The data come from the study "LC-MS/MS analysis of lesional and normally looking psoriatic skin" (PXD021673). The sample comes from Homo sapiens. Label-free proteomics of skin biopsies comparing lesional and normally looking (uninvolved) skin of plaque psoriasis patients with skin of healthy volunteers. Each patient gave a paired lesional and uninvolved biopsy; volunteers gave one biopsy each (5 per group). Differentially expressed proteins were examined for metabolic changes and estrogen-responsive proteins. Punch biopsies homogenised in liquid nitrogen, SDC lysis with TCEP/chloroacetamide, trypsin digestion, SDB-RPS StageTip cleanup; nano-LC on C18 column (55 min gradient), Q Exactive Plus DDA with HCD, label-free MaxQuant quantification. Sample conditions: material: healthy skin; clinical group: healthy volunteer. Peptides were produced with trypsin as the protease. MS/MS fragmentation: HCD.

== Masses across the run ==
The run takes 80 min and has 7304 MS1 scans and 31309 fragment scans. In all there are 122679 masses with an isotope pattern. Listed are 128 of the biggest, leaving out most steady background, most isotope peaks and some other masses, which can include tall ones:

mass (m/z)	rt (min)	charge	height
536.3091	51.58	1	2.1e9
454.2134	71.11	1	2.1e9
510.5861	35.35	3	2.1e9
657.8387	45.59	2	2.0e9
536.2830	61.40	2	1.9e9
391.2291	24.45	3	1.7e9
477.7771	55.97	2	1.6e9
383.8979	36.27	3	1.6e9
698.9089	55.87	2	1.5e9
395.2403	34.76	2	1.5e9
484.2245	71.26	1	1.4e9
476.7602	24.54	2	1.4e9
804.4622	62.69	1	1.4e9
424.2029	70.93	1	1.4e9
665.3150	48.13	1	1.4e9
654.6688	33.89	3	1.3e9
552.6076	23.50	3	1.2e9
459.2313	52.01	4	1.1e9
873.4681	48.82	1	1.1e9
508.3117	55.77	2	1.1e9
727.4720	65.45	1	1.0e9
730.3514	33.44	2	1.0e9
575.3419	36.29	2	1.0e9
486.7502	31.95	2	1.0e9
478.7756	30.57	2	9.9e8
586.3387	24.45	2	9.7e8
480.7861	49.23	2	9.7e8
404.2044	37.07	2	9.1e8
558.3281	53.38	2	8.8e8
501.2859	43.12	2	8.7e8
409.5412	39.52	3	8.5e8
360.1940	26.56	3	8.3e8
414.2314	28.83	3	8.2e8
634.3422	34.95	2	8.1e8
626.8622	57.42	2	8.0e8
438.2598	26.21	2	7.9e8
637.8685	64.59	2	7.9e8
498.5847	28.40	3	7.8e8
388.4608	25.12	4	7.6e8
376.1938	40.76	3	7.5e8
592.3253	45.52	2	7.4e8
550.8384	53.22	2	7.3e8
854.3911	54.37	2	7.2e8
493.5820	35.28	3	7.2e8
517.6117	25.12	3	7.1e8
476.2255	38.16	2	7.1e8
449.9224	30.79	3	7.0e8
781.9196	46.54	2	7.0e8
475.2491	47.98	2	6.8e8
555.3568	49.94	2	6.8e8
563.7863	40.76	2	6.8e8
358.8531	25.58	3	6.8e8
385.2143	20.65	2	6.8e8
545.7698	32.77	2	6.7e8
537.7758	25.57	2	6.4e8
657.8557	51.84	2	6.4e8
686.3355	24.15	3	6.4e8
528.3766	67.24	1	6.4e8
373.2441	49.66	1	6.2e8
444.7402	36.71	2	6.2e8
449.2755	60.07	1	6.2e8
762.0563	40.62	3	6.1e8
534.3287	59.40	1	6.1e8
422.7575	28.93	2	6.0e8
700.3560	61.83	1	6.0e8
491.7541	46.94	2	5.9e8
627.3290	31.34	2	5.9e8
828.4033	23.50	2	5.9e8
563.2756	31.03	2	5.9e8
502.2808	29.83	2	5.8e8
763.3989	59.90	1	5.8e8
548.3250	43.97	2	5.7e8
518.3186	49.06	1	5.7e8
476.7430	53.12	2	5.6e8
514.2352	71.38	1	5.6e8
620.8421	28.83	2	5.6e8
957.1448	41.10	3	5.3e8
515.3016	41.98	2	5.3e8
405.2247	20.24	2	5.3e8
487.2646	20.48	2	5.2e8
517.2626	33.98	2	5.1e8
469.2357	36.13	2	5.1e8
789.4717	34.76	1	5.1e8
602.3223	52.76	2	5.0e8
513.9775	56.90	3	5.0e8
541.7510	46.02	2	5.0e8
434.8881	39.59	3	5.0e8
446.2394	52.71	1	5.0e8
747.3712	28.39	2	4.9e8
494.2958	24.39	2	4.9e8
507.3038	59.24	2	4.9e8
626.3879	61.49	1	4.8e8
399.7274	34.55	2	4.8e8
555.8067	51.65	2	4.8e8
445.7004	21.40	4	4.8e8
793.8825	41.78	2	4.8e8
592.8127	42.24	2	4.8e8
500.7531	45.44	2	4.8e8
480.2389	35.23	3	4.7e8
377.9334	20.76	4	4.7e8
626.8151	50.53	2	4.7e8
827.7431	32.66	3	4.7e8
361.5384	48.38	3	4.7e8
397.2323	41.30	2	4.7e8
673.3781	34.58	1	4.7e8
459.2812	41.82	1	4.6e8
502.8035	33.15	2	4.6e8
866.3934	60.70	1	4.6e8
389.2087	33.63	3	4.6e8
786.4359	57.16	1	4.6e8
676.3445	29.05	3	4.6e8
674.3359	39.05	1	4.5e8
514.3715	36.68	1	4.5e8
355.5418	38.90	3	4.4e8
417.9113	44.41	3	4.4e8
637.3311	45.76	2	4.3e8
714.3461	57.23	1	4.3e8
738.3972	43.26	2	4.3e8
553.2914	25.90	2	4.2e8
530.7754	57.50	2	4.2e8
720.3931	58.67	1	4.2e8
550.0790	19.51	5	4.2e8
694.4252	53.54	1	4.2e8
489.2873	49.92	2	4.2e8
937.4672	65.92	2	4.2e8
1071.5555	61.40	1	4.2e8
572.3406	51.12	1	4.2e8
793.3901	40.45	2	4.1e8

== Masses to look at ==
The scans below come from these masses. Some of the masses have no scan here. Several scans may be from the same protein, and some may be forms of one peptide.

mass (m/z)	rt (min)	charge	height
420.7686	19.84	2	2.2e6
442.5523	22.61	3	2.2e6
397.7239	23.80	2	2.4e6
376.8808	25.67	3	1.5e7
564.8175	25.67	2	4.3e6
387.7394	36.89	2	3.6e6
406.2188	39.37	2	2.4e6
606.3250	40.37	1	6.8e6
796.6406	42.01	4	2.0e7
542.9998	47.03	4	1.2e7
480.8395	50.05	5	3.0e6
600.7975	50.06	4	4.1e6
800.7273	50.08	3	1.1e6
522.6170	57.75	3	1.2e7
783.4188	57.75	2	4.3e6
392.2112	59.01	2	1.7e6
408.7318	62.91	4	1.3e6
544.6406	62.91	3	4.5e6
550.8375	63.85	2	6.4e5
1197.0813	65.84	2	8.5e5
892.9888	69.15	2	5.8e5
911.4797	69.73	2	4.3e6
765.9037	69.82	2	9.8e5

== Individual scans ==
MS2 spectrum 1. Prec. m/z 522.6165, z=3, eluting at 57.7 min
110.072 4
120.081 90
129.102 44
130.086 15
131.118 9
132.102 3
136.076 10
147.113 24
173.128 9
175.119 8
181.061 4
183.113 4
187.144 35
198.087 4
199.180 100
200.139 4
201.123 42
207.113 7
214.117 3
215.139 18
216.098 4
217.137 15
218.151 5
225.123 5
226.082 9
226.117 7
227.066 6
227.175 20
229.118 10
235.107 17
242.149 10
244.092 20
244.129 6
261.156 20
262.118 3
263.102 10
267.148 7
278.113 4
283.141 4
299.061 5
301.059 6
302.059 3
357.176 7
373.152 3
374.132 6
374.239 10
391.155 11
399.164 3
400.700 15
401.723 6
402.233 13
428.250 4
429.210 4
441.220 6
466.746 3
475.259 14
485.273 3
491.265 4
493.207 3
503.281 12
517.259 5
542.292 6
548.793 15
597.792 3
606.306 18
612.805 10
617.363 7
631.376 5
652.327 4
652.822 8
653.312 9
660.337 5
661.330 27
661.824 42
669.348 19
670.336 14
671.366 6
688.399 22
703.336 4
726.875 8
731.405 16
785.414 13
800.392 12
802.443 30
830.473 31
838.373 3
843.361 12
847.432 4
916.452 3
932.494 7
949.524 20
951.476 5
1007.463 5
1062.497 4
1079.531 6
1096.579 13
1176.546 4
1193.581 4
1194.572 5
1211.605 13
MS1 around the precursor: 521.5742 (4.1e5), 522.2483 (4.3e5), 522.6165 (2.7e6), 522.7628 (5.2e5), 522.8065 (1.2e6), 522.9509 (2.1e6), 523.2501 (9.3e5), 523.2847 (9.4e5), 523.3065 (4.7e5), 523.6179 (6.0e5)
Proposed peptide: LLQDFFNGKELNK [99%]
Source protein: Heat shock cognate 71 kDa protein (HSPA8, P11142) (or a close relative)
Fragment assignments:
y1 147.113
y2 261.156
y3 374.239
y4 503.281
y5 631.376
y6 688.399
y7 802.443
y7^2+ 401.723
y8^2+ 475.259
y9 1096.579
y9^2+ 548.793
y10 1211.605
y10^2+ 606.306
y11^2+ 670.336
y12^2+ 726.875
b2 227.175
y1-H2O 129.102
y1-NH3 130.086
y2-NH3 244.129
y4-H2O 485.273
y6-NH3 671.366
y7-NH3 785.414
y8-NH3^2+ 466.746
y10-NH3 1194.572
y10-NH3^2+ 597.792
y11-H2O^2+ 661.330
y11-NH3^2+ 661.824
a2 199.180
internal-QD-CO 216.098
internal-DF-CO 235.107
internal-LQ 242.149
internal-QD 244.092
internal-FN 262.118
internal-DF 263.102
internal-LQD 357.176
internal-GKEL 428.250
internal-NGKE 429.210
imm. F 120.081

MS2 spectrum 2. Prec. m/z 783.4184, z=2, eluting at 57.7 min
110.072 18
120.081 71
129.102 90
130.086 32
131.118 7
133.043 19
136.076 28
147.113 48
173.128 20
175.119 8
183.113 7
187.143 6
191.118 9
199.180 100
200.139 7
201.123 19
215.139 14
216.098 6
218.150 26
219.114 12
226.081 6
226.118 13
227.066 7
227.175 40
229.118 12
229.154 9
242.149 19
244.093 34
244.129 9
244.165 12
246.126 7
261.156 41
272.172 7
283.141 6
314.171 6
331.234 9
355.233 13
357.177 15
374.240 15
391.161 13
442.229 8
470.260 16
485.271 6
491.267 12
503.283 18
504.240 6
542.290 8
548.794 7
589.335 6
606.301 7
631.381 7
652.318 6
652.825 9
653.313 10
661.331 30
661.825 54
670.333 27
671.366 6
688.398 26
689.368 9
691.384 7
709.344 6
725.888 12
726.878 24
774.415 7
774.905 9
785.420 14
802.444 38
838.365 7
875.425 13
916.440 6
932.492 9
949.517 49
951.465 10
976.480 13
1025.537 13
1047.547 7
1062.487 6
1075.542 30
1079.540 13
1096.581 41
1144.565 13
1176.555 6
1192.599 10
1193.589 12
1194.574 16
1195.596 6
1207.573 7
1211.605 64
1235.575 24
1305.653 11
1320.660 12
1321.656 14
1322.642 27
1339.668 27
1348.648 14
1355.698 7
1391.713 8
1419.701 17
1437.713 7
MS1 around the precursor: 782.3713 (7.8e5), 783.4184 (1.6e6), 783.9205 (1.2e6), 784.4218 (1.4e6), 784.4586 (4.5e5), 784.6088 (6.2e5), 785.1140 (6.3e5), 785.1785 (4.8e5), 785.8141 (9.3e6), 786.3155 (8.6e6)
Same neutral mass as scan 1, at another charge and at about the same time. Shared peaks include that scan's y6, y7, y9, y9^2+, y10, y10^2+, y11^2+ and y12^2+.
Proposed peptide: LLQDFFNGKELNK [99%]
Source protein: Heat shock cognate 71 kDa protein (HSPA8, P11142) (or a close relative)
Fragment assignments:
y1 147.113
y2 261.156
y3 374.240
y4 503.283
y5 631.381
y6 688.398
y7 802.444
y8 949.517
y9 1096.581
y9^2+ 548.794
y10 1211.605
y10^2+ 606.301
y11 1339.668
y11^2+ 670.333
y12^2+ 726.878
b2 227.175
b3 355.233
b4 470.260
b10 1192.599
y1-H2O 129.102
y1-NH3 130.086
y2-NH3 244.129
y4-H2O 485.271
y6-NH3 671.366
y7-NH3 785.420
y8-NH3 932.492
y9-NH3 1079.540
y10-H2O 1193.589
y10-NH3 1194.574
y11-H2O 1321.656
y11-NH3 1322.642
y11-H2O^2+ 661.331
y11-NH3^2+ 661.825
a2 199.180
precursor-H2O^2+ 774.415
precursor-NH3^2+ 774.905
internal-QD-CO 216.098
internal-LQ 242.149
internal-QD 244.093
internal-LQD 357.177
internal-QDF 391.161
imm. F 120.081

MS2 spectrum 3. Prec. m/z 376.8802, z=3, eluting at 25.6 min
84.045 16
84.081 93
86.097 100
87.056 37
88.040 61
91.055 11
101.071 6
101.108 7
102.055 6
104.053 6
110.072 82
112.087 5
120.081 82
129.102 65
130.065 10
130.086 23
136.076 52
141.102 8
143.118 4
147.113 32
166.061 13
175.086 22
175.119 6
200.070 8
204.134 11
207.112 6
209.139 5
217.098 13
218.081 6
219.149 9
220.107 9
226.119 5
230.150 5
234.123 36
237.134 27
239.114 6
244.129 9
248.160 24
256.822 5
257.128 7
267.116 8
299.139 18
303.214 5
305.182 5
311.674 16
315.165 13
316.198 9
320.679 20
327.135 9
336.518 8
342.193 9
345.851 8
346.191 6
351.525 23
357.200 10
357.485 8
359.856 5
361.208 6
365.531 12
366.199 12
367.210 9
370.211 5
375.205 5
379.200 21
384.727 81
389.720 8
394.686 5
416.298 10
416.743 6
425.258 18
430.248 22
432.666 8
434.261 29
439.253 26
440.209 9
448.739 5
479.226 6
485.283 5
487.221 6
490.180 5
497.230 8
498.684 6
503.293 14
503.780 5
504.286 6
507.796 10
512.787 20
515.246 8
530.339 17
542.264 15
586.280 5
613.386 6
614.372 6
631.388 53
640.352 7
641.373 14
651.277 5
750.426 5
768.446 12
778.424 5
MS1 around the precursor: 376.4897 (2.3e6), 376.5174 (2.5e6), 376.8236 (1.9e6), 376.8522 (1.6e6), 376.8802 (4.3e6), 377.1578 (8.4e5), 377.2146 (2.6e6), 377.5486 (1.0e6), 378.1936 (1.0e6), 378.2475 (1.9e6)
Proposed peptide: NFVHTNLRK [99%]
Source protein: Large ribosomal subunit protein uL4 (RPL4, P36578)
Fragment assignments:
y1 147.113
y2 303.214
y3 416.298
y4 530.339
y5 631.388
y5^2+ 316.198
y6 768.446
y6^2+ 384.727
y6^3+ 256.822
y7^2+ 434.261
y8^2+ 507.796
y1-H2O 129.102
y1-NH3 130.086
y7-H2O^2+ 425.258
a1 87.056
a2 234.123
internal-TNLR 485.283
imm. K-NH3 84.081
imm. L/I 86.097
imm. K 101.108
imm. H 110.072
imm. R-NH3 112.087
imm. F 120.081

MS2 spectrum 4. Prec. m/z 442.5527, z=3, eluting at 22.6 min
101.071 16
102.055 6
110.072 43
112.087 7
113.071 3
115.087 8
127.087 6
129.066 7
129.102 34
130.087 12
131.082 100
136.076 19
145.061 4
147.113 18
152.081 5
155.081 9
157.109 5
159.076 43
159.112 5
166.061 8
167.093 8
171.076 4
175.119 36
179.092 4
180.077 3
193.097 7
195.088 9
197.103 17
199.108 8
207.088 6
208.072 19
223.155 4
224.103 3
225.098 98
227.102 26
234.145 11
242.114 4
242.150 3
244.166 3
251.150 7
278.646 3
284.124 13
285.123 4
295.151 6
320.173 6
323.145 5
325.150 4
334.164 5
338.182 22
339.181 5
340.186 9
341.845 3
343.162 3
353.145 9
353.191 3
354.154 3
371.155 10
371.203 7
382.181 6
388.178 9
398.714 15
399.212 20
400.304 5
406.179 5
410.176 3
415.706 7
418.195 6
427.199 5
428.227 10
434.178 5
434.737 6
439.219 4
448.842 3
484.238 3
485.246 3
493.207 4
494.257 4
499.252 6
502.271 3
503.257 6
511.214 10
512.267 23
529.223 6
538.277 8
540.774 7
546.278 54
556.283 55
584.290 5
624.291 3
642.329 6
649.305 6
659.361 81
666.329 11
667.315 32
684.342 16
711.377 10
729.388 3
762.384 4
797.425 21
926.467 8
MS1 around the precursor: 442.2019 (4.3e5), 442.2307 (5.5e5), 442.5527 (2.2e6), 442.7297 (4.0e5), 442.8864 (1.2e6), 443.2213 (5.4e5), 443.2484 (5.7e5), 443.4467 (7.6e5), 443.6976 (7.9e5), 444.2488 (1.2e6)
Proposed peptide: SASGPELQGAGHSK [99%]
Source protein: Neuroblast differentiation-associated protein AHNAK (AHNAK, Q09666)
Fragment assignments:
y1 147.113
y2 234.145
y3 371.203
y4 428.227
y6 556.283
y6^2+ 278.646
y7 684.342
y8 797.425
y8^2+ 399.212
y9 926.467
y10^2+ 512.267
y11^2+ 540.774
y12^2+ 584.290
b2 159.076
b6 529.223
y1-H2O 129.102
y1-NH3 130.087
y3-H2O 353.191
y6-H2O 538.277
y7-H2O 666.329
y7-NH3 667.315
y7-NH3^2+ 334.164
y10-H2O^2+ 503.257
b4-H2O 285.123
b6-H2O 511.214
a2 131.082
internal-SGP-H2O 224.103
internal-SGP 242.114
internal-GPE 284.124
internal-GAGH 323.145
internal-PEL 340.186
internal-SGPE 371.155
imm. Q 101.071
imm. E 102.055
imm. H 110.072

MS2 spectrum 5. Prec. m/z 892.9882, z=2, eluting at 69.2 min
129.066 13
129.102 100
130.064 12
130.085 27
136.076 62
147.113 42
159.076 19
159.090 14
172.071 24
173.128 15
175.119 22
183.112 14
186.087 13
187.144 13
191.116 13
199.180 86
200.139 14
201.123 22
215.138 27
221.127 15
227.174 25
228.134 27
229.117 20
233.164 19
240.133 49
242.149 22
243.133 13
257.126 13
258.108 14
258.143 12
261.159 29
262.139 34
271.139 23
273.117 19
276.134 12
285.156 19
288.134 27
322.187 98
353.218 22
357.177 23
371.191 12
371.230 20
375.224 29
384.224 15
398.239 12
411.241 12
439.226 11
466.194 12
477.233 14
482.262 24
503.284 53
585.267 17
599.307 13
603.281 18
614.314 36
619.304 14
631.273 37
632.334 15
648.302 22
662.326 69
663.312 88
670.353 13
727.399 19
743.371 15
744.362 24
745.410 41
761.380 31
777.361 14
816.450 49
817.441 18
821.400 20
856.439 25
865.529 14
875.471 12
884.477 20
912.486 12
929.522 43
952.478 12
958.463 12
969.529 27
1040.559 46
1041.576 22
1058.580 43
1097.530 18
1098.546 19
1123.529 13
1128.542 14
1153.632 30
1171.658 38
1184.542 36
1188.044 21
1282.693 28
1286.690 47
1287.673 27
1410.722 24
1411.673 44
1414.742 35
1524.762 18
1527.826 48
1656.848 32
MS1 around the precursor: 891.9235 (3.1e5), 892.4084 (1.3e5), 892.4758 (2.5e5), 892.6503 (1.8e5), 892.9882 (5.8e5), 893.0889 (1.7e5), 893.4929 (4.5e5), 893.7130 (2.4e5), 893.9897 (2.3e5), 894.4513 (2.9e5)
Proposed peptide: KELQDLELALEGALDK [99%]
Source protein: Gasdermin-A (GSDMA, Q96QA5)
Fragment assignments:
y1 147.113
y2 262.139
y3 375.224
y5 503.284
y6 632.334
y7 745.410
y8 816.450
y9 929.522
y10 1058.580
y11 1171.658
y12 1286.690
y13 1414.742
y14 1527.826
y15 1656.848
b2 258.143
b3 371.230
b5 614.314
b6 727.399
b7 856.439
b8 969.529
b9 1040.559
b10 1153.632
b11 1282.693
b12^2+ 670.353
b13 1410.722
y1-H2O 129.102
y1-NH3 130.085
y9-NH3 912.486
b2-H2O 240.133
b3-H2O 353.218
b4-NH3 482.262
precursor-NH3^2+ 884.477
internal-GAL 242.149
internal-EGA 258.108
internal-LQD 357.177
internal-ELQ 371.191

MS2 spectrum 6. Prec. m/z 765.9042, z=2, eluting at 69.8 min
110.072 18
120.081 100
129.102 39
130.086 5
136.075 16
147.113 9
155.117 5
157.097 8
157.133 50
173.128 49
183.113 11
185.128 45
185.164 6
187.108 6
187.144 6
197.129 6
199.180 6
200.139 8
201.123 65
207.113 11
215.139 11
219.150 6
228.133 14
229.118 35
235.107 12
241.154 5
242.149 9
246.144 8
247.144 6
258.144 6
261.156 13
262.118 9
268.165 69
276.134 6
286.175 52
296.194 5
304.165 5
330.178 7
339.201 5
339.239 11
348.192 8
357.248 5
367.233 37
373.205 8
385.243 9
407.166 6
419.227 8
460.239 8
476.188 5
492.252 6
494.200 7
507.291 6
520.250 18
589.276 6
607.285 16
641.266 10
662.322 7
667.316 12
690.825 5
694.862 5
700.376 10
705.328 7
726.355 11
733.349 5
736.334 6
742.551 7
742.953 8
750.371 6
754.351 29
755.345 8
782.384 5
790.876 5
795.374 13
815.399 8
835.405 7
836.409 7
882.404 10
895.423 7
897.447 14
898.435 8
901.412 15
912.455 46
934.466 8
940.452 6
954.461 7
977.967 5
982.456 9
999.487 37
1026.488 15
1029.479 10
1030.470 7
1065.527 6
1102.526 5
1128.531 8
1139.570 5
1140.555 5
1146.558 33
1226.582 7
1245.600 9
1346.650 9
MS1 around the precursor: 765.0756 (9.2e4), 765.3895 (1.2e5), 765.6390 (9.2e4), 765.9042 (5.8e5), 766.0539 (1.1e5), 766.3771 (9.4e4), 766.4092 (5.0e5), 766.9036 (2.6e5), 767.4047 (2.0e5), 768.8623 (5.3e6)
Proposed peptide: AITVFSPDGHLFQV [99%]
Source protein: Proteasome subunit alpha type-7 (PSMA7, O14818) (or a close relative)
Fragment assignments:
y2 246.144
y6 700.376
y7 815.399
y8 912.455
y9 999.487
y10 1146.558
b2 185.128
b3 286.175
b4 385.243
y2-H2O 228.133
y2-NH3 229.118
y8-NH3 895.423
y9-NH3 982.456
b3-H2O 268.165
b4-H2O 367.233
a2 157.133
a4 357.248
internal-TV-CO 173.128
internal-TV-H2O 183.113
internal-IT-CO 187.144
internal-IT-H2O 197.129
internal-TV 201.123
internal-FS-CO 207.113
internal-IT 215.139
internal-VF-CO 219.150
internal-FS 235.107
internal-VF 247.144
internal-FQ 276.134
internal-TVF-H2O 330.178
internal-TVF 348.192
internal-PDGH 407.166
internal-PDGHL 520.250
internal-PDGHLF 667.316
imm. H 110.072
imm. F 120.081

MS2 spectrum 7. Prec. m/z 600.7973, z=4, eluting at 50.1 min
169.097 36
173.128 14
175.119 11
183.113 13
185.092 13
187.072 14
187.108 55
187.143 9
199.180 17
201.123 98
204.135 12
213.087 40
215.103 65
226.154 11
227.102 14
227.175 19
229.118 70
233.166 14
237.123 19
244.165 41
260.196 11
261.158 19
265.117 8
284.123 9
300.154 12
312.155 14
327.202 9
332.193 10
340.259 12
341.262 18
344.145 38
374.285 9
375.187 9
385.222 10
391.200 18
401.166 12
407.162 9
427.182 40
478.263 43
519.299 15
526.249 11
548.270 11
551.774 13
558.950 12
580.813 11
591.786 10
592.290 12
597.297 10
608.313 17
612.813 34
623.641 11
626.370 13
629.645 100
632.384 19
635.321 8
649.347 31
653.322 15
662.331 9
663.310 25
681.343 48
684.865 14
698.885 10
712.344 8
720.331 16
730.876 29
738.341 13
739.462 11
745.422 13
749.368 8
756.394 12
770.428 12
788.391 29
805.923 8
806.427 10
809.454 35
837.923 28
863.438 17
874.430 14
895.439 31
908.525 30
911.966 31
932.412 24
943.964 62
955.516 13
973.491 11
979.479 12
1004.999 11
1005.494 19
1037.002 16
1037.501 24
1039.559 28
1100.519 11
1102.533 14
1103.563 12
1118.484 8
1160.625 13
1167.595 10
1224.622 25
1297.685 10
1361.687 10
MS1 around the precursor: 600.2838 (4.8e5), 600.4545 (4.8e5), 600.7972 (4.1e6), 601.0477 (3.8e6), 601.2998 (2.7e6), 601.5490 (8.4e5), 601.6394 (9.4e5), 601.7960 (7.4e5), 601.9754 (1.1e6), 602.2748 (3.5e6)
Proposed peptide: VDIDAPDVDVHGPDWHLKM[+15.9949]PK [99%]
Source protein: Neuroblast differentiation-associated protein AHNAK (AHNAK, Q09666)
Fragment assignments:
y2 244.165
y3 391.200
y4 519.299
y5 632.384
y6^2+ 385.222
y7 955.516
y7^2+ 478.263
y9 1167.595
y10 1224.622
y10^2+ 612.813
y11 1361.687
y11^2+ 681.343
y12^2+ 730.876
y13^2+ 788.391
y14^2+ 837.923
y14^3+ 558.950
y15^2+ 895.439
y15^3+ 597.297
y16^2+ 943.964
y16^3+ 629.645
y17^2+ 979.479
y17^3+ 653.322
y18^2+ 1037.002
b2 215.103
b18^2+ 1005.494
y2-H2O 226.154
y3-CH4SO 327.202
y10-CH4SO 1160.625
y10-CH4SO^2+ 580.813
y11-CH4SO 1297.685
y11-CH4SO^2+ 649.347
y13-CH4SO^2+ 756.394
y14-CH4SO^2+ 805.923
y15-CH4SO^2+ 863.438
y16-CH4SO^2+ 911.966
y18-CH4SO^2+ 1004.999
a2 187.108
internal-DAP 284.123
internal-IDA 300.154
internal-PDV 312.155
internal-DID 344.145
internal-PDVD 427.182
internal-PDVDV 526.249
internal-PDVDVH 663.310
y14-CH4SO^2+ isotope 806.427
y18^2+ isotope 1037.501

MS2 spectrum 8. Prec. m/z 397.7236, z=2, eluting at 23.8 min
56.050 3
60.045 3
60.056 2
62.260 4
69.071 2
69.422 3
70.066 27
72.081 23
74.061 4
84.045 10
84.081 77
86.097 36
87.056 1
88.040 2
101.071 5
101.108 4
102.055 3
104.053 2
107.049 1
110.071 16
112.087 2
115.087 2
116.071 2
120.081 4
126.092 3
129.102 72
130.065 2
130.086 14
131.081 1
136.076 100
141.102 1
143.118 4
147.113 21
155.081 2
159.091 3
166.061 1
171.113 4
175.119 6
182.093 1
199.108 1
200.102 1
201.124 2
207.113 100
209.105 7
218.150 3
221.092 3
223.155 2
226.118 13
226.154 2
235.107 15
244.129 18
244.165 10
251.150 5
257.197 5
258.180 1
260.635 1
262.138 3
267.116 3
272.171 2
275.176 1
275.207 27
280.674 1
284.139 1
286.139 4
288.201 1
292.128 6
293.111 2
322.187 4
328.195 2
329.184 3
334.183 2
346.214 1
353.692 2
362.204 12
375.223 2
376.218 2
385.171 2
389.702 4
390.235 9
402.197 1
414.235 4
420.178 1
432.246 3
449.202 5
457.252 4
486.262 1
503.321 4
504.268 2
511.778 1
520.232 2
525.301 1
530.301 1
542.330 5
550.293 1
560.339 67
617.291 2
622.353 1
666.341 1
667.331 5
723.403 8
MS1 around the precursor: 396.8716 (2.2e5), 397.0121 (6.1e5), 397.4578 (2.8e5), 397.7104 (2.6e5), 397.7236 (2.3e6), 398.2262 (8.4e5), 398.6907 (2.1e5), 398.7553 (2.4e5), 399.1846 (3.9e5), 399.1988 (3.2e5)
Proposed peptide: AYGLDKK [99%]
Source protein: Heat shock cognate 71 kDa protein (HSPA8, P11142) (or a close relative)
Fragment assignments:
y1 147.113
y2 275.207
y3 390.235
y4 503.321
y5 560.339
y5^2+ 280.674
y6 723.403
y6^2+ 362.204
b2 235.107
b3 292.128
y1-H2O 129.102
y1-NH3 130.086
y2-H2O 257.197
y2-NH3 258.180
y5-H2O 542.330
y6-NH3^2+ 353.692
a2 207.113
internal-GL-CO 143.118
internal-GL 171.113
internal-YG 221.092
internal-DK 244.129
internal-GLD 286.139
internal-GLDK 414.235
internal-YGLD 449.202
imm. K-NH3 84.081
imm. L/I 86.097
imm. D 88.040
imm. K 101.108
imm. Y 136.076

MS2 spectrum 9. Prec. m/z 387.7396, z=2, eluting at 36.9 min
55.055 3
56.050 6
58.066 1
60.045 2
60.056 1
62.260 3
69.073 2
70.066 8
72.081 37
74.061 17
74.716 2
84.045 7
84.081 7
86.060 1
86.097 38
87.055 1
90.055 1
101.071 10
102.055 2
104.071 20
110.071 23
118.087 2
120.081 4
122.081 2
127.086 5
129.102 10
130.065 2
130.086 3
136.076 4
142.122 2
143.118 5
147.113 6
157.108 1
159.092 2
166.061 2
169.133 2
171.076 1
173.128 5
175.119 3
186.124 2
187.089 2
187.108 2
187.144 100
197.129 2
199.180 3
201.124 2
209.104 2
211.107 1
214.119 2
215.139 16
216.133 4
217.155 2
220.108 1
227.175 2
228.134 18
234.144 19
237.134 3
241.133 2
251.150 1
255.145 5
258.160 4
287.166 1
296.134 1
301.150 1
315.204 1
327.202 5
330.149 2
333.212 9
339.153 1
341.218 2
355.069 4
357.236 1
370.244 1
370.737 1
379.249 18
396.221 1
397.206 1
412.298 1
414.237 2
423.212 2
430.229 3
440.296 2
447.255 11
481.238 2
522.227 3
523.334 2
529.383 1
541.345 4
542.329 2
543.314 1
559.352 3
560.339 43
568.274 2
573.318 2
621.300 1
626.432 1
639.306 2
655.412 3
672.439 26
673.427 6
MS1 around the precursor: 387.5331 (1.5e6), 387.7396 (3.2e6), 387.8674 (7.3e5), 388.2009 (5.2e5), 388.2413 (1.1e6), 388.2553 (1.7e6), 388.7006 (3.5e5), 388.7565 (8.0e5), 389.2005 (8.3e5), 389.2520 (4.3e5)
Proposed peptide: TLLNVSK [99%]
Source protein: Large ribosomal subunit protein uL4 (RPL4, P36578)
Fragment assignments:
y1 147.113
y2 234.144
y3 333.212
y4 447.255
y5 560.339
y6 673.427
b2 215.139
y1-H2O 129.102
y1-NH3 130.086
y2-H2O 216.133
y3-H2O 315.204
y4-NH3 430.229
y5-H2O 542.329
y5-NH3 543.314
y6-H2O 655.412
b2-H2O 197.129
a1 74.061
a2 187.144
internal-NV-CO 186.124
internal-VS 187.108
internal-LL-CO 199.180
internal-NV 214.119
internal-LL 227.175
internal-LN 228.134
internal-NVS 301.150
internal-LNV 327.202
internal-LLN 341.218
internal-LNVS 414.237
imm. S 60.045
imm. V 72.081
imm. K-NH3 84.081
imm. L/I 86.097
imm. N 87.055

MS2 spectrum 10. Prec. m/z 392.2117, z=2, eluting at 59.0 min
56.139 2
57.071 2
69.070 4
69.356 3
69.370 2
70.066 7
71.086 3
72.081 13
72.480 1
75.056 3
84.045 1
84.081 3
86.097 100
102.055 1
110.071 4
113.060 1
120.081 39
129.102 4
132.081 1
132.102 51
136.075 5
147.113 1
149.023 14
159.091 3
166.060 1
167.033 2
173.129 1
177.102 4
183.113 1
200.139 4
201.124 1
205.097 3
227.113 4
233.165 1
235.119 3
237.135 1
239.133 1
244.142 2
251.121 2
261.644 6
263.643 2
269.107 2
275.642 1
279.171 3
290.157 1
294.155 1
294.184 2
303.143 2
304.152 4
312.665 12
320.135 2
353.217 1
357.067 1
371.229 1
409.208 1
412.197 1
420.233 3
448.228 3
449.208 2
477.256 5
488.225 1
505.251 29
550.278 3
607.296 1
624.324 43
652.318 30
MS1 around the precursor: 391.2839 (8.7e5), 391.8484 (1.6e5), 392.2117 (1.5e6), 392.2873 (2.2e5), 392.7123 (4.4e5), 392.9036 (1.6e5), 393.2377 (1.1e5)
Proposed peptide: SRGFGFI [80%] / anything else [20%]
Source protein: Heterogeneous nuclear ribonucleoprotein A/B (HNRNPAB, Q99729) (or a close relative), if the peptide is right
Fragment assignments:
y1 132.102
y2 279.171
b2 244.142
b4 448.228
b5 505.251
b6 652.318
b2-NH3 227.113
b5-NH3 488.225
a4 420.233
a5 477.256
a6 624.324
internal-GF-CO 177.102
internal-GF 205.097
imm. L/I 86.097
imm. F 120.081

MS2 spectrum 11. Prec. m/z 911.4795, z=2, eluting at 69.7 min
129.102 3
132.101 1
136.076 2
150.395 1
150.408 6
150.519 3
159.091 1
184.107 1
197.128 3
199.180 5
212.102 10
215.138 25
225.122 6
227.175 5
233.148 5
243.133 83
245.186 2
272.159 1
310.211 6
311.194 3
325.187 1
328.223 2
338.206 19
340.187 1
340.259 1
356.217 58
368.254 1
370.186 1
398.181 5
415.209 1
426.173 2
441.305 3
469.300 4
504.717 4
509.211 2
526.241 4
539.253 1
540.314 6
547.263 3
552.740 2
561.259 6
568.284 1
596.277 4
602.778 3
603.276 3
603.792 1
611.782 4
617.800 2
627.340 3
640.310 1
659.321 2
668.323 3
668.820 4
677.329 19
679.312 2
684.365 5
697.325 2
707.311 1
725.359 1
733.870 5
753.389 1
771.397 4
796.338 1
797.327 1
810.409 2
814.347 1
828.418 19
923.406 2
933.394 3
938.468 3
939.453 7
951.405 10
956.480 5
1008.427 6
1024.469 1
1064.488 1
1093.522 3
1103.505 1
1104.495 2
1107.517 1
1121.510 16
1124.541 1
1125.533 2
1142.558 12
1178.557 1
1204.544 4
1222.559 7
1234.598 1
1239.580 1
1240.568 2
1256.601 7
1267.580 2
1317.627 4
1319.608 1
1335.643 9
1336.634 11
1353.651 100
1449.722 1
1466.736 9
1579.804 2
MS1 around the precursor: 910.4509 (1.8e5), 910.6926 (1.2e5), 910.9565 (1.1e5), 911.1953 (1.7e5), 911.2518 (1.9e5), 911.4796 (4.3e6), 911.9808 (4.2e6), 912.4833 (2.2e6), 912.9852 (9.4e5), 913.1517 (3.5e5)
Proposed peptide: ELLLPNWQGSGSHGLTI [99%]
Source protein: Neuroblast differentiation-associated protein AHNAK (AHNAK, Q09666)
Fragment assignments:
y1 132.101
y2 233.148
y5 540.314
y6 627.340
y7 684.365
y8 771.397
y9 828.418
y10 956.480
y11 1142.558
y12 1256.601
y13 1353.651
y13^2+ 677.329
y14 1466.736
y14^2+ 733.870
y15 1579.804
b2 243.133
b3 356.217
b4 469.300
y8-H2O 753.389
y9-H2O 810.409
y10-H2O 938.468
y10-NH3 939.453
y11-H2O 1124.541
y11-NH3 1125.533
y12-NH3 1239.580
y13-H2O 1335.643
y13-NH3 1336.634
y13-H2O^2+ 668.323
y13-NH3^2+ 668.820
y14-NH3^2+ 725.359
b2-H2O 225.122
b3-H2O 338.206
a2 215.138
a3 328.223
a4 441.305
internal-PN-CO 184.107
internal-LL-CO 199.180
internal-PN 212.102
internal-LL 227.175
internal-GLT 272.159
internal-LPN 325.187
internal-LLL 340.259
internal-PNW 398.181
internal-PNWQ 526.241
imm. W 159.091

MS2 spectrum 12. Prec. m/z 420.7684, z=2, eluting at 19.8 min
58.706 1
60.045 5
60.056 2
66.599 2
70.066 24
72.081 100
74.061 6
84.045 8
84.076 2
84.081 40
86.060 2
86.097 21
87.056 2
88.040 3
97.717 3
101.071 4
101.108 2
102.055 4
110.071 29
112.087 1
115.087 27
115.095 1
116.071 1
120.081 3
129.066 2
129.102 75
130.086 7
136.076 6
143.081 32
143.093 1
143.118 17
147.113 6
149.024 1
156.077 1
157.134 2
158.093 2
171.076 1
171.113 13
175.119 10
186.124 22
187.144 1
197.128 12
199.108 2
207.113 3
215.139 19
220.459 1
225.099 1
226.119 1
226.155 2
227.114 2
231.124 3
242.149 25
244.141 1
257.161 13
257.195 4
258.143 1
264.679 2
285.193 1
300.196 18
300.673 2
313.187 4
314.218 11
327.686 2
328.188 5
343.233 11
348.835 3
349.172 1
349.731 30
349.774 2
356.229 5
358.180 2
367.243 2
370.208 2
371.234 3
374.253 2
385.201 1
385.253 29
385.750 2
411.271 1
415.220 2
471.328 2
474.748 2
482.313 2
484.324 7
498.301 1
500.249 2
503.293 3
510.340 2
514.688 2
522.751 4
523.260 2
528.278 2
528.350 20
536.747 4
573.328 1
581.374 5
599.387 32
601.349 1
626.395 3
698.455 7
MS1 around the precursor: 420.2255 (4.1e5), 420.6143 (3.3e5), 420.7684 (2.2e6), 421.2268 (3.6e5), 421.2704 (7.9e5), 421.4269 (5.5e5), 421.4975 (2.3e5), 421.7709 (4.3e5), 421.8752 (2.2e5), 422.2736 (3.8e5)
Proposed peptide: AAVAGKKPV [99%]
Source protein: Large ribosomal subunit protein uL4 (RPL4, P36578)
Fragment assignments:
y2 215.139
y3 343.233
y4 471.328
y5 528.350
y5^2+ 264.679
y6 599.387
y6^2+ 300.196
y7 698.455
y7^2+ 349.731
y8^2+ 385.253
b2 143.081
b3 242.149
b4 313.187
b5 370.208
b6 498.301
b7 626.395
y2-H2O 197.128
a2 115.087
a4 285.193
internal-AG-CO 101.071
internal-AG 129.066
internal-AV-CO 143.118
internal-AV 171.113
internal-GK 186.124
internal-KP 226.155
internal-AGK 257.161
internal-KK 257.195
internal-GKK 314.218
internal-VAGK 356.229
internal-GKKP 411.271
imm. P 70.066
imm. V 72.081
imm. K-NH3 84.081
imm. K 101.108

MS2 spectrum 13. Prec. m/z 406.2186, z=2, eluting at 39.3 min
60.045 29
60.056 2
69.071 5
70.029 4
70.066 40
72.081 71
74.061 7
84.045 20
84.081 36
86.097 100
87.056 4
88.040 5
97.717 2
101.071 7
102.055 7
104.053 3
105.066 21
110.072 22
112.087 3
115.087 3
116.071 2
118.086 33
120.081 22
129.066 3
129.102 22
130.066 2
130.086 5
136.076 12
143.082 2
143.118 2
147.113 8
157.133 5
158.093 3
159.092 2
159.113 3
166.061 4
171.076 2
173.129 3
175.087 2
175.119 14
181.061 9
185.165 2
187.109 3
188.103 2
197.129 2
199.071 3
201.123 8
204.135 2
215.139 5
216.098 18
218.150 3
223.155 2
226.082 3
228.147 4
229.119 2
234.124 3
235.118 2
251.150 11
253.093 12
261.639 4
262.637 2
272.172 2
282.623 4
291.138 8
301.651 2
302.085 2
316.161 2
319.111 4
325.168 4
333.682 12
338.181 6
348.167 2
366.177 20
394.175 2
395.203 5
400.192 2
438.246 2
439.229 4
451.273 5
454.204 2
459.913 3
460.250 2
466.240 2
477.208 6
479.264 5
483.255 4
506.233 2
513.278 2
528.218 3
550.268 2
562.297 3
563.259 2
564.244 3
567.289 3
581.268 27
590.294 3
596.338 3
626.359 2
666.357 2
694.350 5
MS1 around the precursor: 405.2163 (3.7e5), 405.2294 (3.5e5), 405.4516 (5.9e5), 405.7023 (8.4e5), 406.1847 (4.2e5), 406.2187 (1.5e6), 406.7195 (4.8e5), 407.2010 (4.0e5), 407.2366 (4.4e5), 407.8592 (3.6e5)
Proposed peptide: SQIHDIV [95%]
Source protein: Heat shock cognate 71 kDa protein (HSPA8, P11142)
Fragment assignments:
y1 118.086
y4 483.255
y5 596.338
b2 216.098
b4 466.240
b5 581.268
b5^2+ 291.138
b6 694.350
b2-NH3 199.071
b5-H2O 563.259
b5-NH3 564.244
b5-NH3^2+ 282.623
a1 60.045
a2 188.103
a4 438.246
a6 666.357
internal-DI-CO 201.123
internal-IH-CO 223.155
internal-DI 229.119
internal-IH 251.150
internal-HD 253.093
internal-IHD 366.177
internal-IHDI 479.264
imm. V 72.081
imm. Q-NH3 84.045
imm. L/I 86.097
imm. D 88.040
imm. Q 101.071
imm. H 110.072

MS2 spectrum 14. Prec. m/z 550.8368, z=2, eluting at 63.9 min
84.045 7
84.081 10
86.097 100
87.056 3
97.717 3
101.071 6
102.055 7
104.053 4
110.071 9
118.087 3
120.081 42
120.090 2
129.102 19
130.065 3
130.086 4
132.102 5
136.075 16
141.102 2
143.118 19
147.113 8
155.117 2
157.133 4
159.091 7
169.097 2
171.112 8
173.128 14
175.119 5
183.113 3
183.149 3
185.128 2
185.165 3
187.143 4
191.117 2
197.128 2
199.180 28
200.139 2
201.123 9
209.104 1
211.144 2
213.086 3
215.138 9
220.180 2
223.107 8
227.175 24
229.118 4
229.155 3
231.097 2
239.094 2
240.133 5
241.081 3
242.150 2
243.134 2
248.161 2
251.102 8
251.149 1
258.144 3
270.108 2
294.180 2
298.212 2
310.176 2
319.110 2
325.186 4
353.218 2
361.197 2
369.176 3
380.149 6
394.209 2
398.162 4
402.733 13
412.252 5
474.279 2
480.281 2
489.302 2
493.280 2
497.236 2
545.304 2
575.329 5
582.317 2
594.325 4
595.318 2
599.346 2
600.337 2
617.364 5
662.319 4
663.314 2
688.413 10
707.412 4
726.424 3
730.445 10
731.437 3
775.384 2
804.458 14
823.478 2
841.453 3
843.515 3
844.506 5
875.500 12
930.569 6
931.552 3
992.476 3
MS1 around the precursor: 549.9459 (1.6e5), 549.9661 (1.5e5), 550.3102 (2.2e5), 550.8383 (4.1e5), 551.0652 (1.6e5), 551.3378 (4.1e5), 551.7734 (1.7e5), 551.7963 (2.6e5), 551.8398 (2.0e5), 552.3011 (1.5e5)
Proposed peptide: GLSLLQQLTK [95%]
Source protein: Gasdermin-A (GSDMA, Q96QA5)
Fragment assignments:
y1 147.113
y2 248.161
y4 489.302
y5 617.364
y6 730.445
y8 930.569
b2 171.112
b3 258.144
y1-H2O 129.102
y1-NH3 130.086
y5-H2O 599.346
y5-NH3 600.337
b3-H2O 240.133
b4-H2O 353.218
a2 143.118
imm. Q-NH3 84.045
imm. K-NH3 84.081
imm. L/I 86.097
imm. Q 101.071

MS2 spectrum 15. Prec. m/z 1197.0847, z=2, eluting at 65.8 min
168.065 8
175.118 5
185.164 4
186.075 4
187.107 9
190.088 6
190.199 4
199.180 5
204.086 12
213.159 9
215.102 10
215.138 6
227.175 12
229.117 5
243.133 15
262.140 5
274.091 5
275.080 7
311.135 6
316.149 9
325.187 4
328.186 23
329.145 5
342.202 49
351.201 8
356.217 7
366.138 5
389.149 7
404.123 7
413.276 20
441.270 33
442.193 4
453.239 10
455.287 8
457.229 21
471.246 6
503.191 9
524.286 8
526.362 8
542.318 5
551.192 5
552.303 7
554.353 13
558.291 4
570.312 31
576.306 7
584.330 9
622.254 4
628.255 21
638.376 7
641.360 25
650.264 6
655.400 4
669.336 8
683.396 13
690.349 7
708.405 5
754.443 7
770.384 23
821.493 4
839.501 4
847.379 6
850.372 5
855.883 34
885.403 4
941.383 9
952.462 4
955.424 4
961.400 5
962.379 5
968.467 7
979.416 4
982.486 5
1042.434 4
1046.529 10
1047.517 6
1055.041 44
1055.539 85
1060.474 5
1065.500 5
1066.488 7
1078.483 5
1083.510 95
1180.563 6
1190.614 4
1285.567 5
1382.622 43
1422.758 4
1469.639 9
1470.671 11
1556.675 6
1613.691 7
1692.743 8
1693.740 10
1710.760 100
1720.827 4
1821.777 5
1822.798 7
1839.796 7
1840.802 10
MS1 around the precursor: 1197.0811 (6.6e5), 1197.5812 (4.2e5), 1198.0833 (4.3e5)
Proposed peptide: LLDVLEPGSSPSDPTDTGNFGFK [99%]
Source protein: Gasdermin-A (GSDMA, Q96QA5)
Fragment assignments:
y3 351.201
y6 669.336
y7 770.384
y8 885.403
y10 1083.510
y12 1285.567
y13 1382.622
y14 1469.639
y15 1556.675
y16 1613.691
y17 1710.760
y17^2+ 855.883
y18 1839.796
b2 227.175
b3 342.202
b4 441.270
b5 554.353
b6 683.396
y10-H2O 1065.500
y10-NH3 1066.488
y17-H2O 1692.743
y17-NH3 1693.740
y17-NH3^2+ 847.379
y18-H2O 1821.777
a2 199.180
a4 413.276
a5 526.362
a6 655.400
internal-VL-CO 185.164
internal-DV-CO 187.107
internal-VL 213.159
internal-DV 215.102
internal-LE-CO 215.138
internal-LD 229.117
internal-LE 243.133
internal-LDV 328.186
internal-PGSS 329.145
internal-DVLE 457.229
y18 isotope 1840.802

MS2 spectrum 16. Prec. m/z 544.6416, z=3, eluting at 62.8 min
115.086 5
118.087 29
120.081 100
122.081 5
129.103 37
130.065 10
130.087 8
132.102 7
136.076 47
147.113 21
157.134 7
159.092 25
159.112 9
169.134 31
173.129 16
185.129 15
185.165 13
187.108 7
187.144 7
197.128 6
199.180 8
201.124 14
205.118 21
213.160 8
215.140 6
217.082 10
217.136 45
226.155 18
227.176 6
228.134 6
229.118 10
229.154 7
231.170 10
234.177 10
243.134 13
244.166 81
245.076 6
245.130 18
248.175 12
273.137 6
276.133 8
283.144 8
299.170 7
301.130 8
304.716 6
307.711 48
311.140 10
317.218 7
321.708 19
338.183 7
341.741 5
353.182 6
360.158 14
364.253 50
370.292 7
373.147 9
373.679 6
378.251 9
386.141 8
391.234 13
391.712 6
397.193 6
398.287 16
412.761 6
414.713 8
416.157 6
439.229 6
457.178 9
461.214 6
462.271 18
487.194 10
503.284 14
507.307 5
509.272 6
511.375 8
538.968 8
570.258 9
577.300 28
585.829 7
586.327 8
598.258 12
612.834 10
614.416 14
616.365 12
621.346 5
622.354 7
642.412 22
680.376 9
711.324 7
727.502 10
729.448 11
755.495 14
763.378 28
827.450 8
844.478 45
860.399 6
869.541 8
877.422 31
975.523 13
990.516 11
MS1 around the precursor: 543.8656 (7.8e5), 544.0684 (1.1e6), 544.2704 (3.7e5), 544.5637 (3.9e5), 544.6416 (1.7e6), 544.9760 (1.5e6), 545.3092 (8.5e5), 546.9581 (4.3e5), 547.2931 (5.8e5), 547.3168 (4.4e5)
Proposed peptide: RKLPFLNWDAFPK [99%]
Source protein: Keratinocyte differentiation-associated protein (KRTDAP, P60985) (or a close relative)
Fragment assignments:
y1 147.113
y2 244.166
y3 391.234
y4 462.271
y5 577.300
y6 763.378
y7 877.422
y8 990.516
b3 398.287
b4^2+ 248.175
b5 642.412
b5^2+ 321.708
b6 755.495
b6^2+ 378.251
b7 869.541
b9^2+ 585.829
b10^2+ 621.346
y1-H2O 129.103
y1-NH3 130.087
y2-H2O 226.155
y6-NH3^2+ 373.679
y7-NH3 860.399
b10-NH3^2+ 612.834
a3 370.292
a5 614.416
a6 727.502
precursor-NH3^3+ 538.968
internal-NWD 416.157
internal-NWDA 487.194
imm. F 120.081
imm. W 159.092
b9^2+ isotope 586.327

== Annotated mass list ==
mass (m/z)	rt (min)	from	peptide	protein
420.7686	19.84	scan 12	AAVAGKKPV	RPL4
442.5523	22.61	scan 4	SASGPELQGAGHSK	AHNAK
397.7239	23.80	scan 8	AYGLDKK	HSPA8 (or a close relative)
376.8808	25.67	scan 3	NFVHTNLRK	RPL4
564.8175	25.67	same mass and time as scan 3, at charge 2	NFVHTNLRK	RPL4
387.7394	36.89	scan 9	TLLNVSK	RPL4
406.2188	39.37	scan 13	SQIHDIV	HSPA8
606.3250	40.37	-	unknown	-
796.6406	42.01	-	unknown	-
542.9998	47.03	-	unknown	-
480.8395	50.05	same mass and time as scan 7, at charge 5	VDIDAPDVDVHGPDWHLKM[+15.9949]PK	AHNAK
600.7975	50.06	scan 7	VDIDAPDVDVHGPDWHLKM[+15.9949]PK	AHNAK
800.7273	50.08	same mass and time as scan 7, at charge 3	VDIDAPDVDVHGPDWHLKM[+15.9949]PK	AHNAK
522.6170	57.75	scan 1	LLQDFFNGKELNK	HSPA8 (or a close relative)
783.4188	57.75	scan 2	LLQDFFNGKELNK	HSPA8 (or a close relative)
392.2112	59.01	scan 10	SRGFGFI (uncertain)	HNRNPAB (or a close relative), if the peptide is right
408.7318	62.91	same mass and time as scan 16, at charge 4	RKLPFLNWDAFPK	KRTDAP (or a close relative)
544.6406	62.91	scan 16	RKLPFLNWDAFPK	KRTDAP (or a close relative)
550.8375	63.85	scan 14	GLSLLQQLTK	GSDMA
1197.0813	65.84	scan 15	LLDVLEPGSSPSDPTDTGNFGFK	GSDMA
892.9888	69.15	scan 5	KELQDLELALEGALDK	GSDMA
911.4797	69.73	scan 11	ELLLPNWQGSGSHGLTI	AHNAK
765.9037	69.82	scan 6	AITVFSPDGHLFQV	PSMA7 (or a close relative)

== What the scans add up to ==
- Scans 1, 2, 8 and 13: 3 peptides of Heat shock cognate 71 kDa protein (HSPA8, P11142). These scans cover residues 182-188, 329-335 and 349-361 of its 646 residues. 2 of the peptides could also come from a close relative.
- Scans 3, 9 and 12: 3 peptides of Large ribosomal subunit protein uL4 (RPL4, P36578). These scans cover residues 38-46, 228-234 and 369-377 of its 427 residues.
- Scans 4, 7 and 11: 3 peptides of Neuroblast differentiation-associated protein AHNAK (AHNAK, Q09666). These scans cover residues 9-25, 230-243 and 731-751 of its 5890 residues.
- Scans 5, 14 and 15: 3 peptides of Gasdermin-A (GSDMA, Q96QA5). These scans cover residues 60-82, 294-309 and 434-443 of its 445 residues.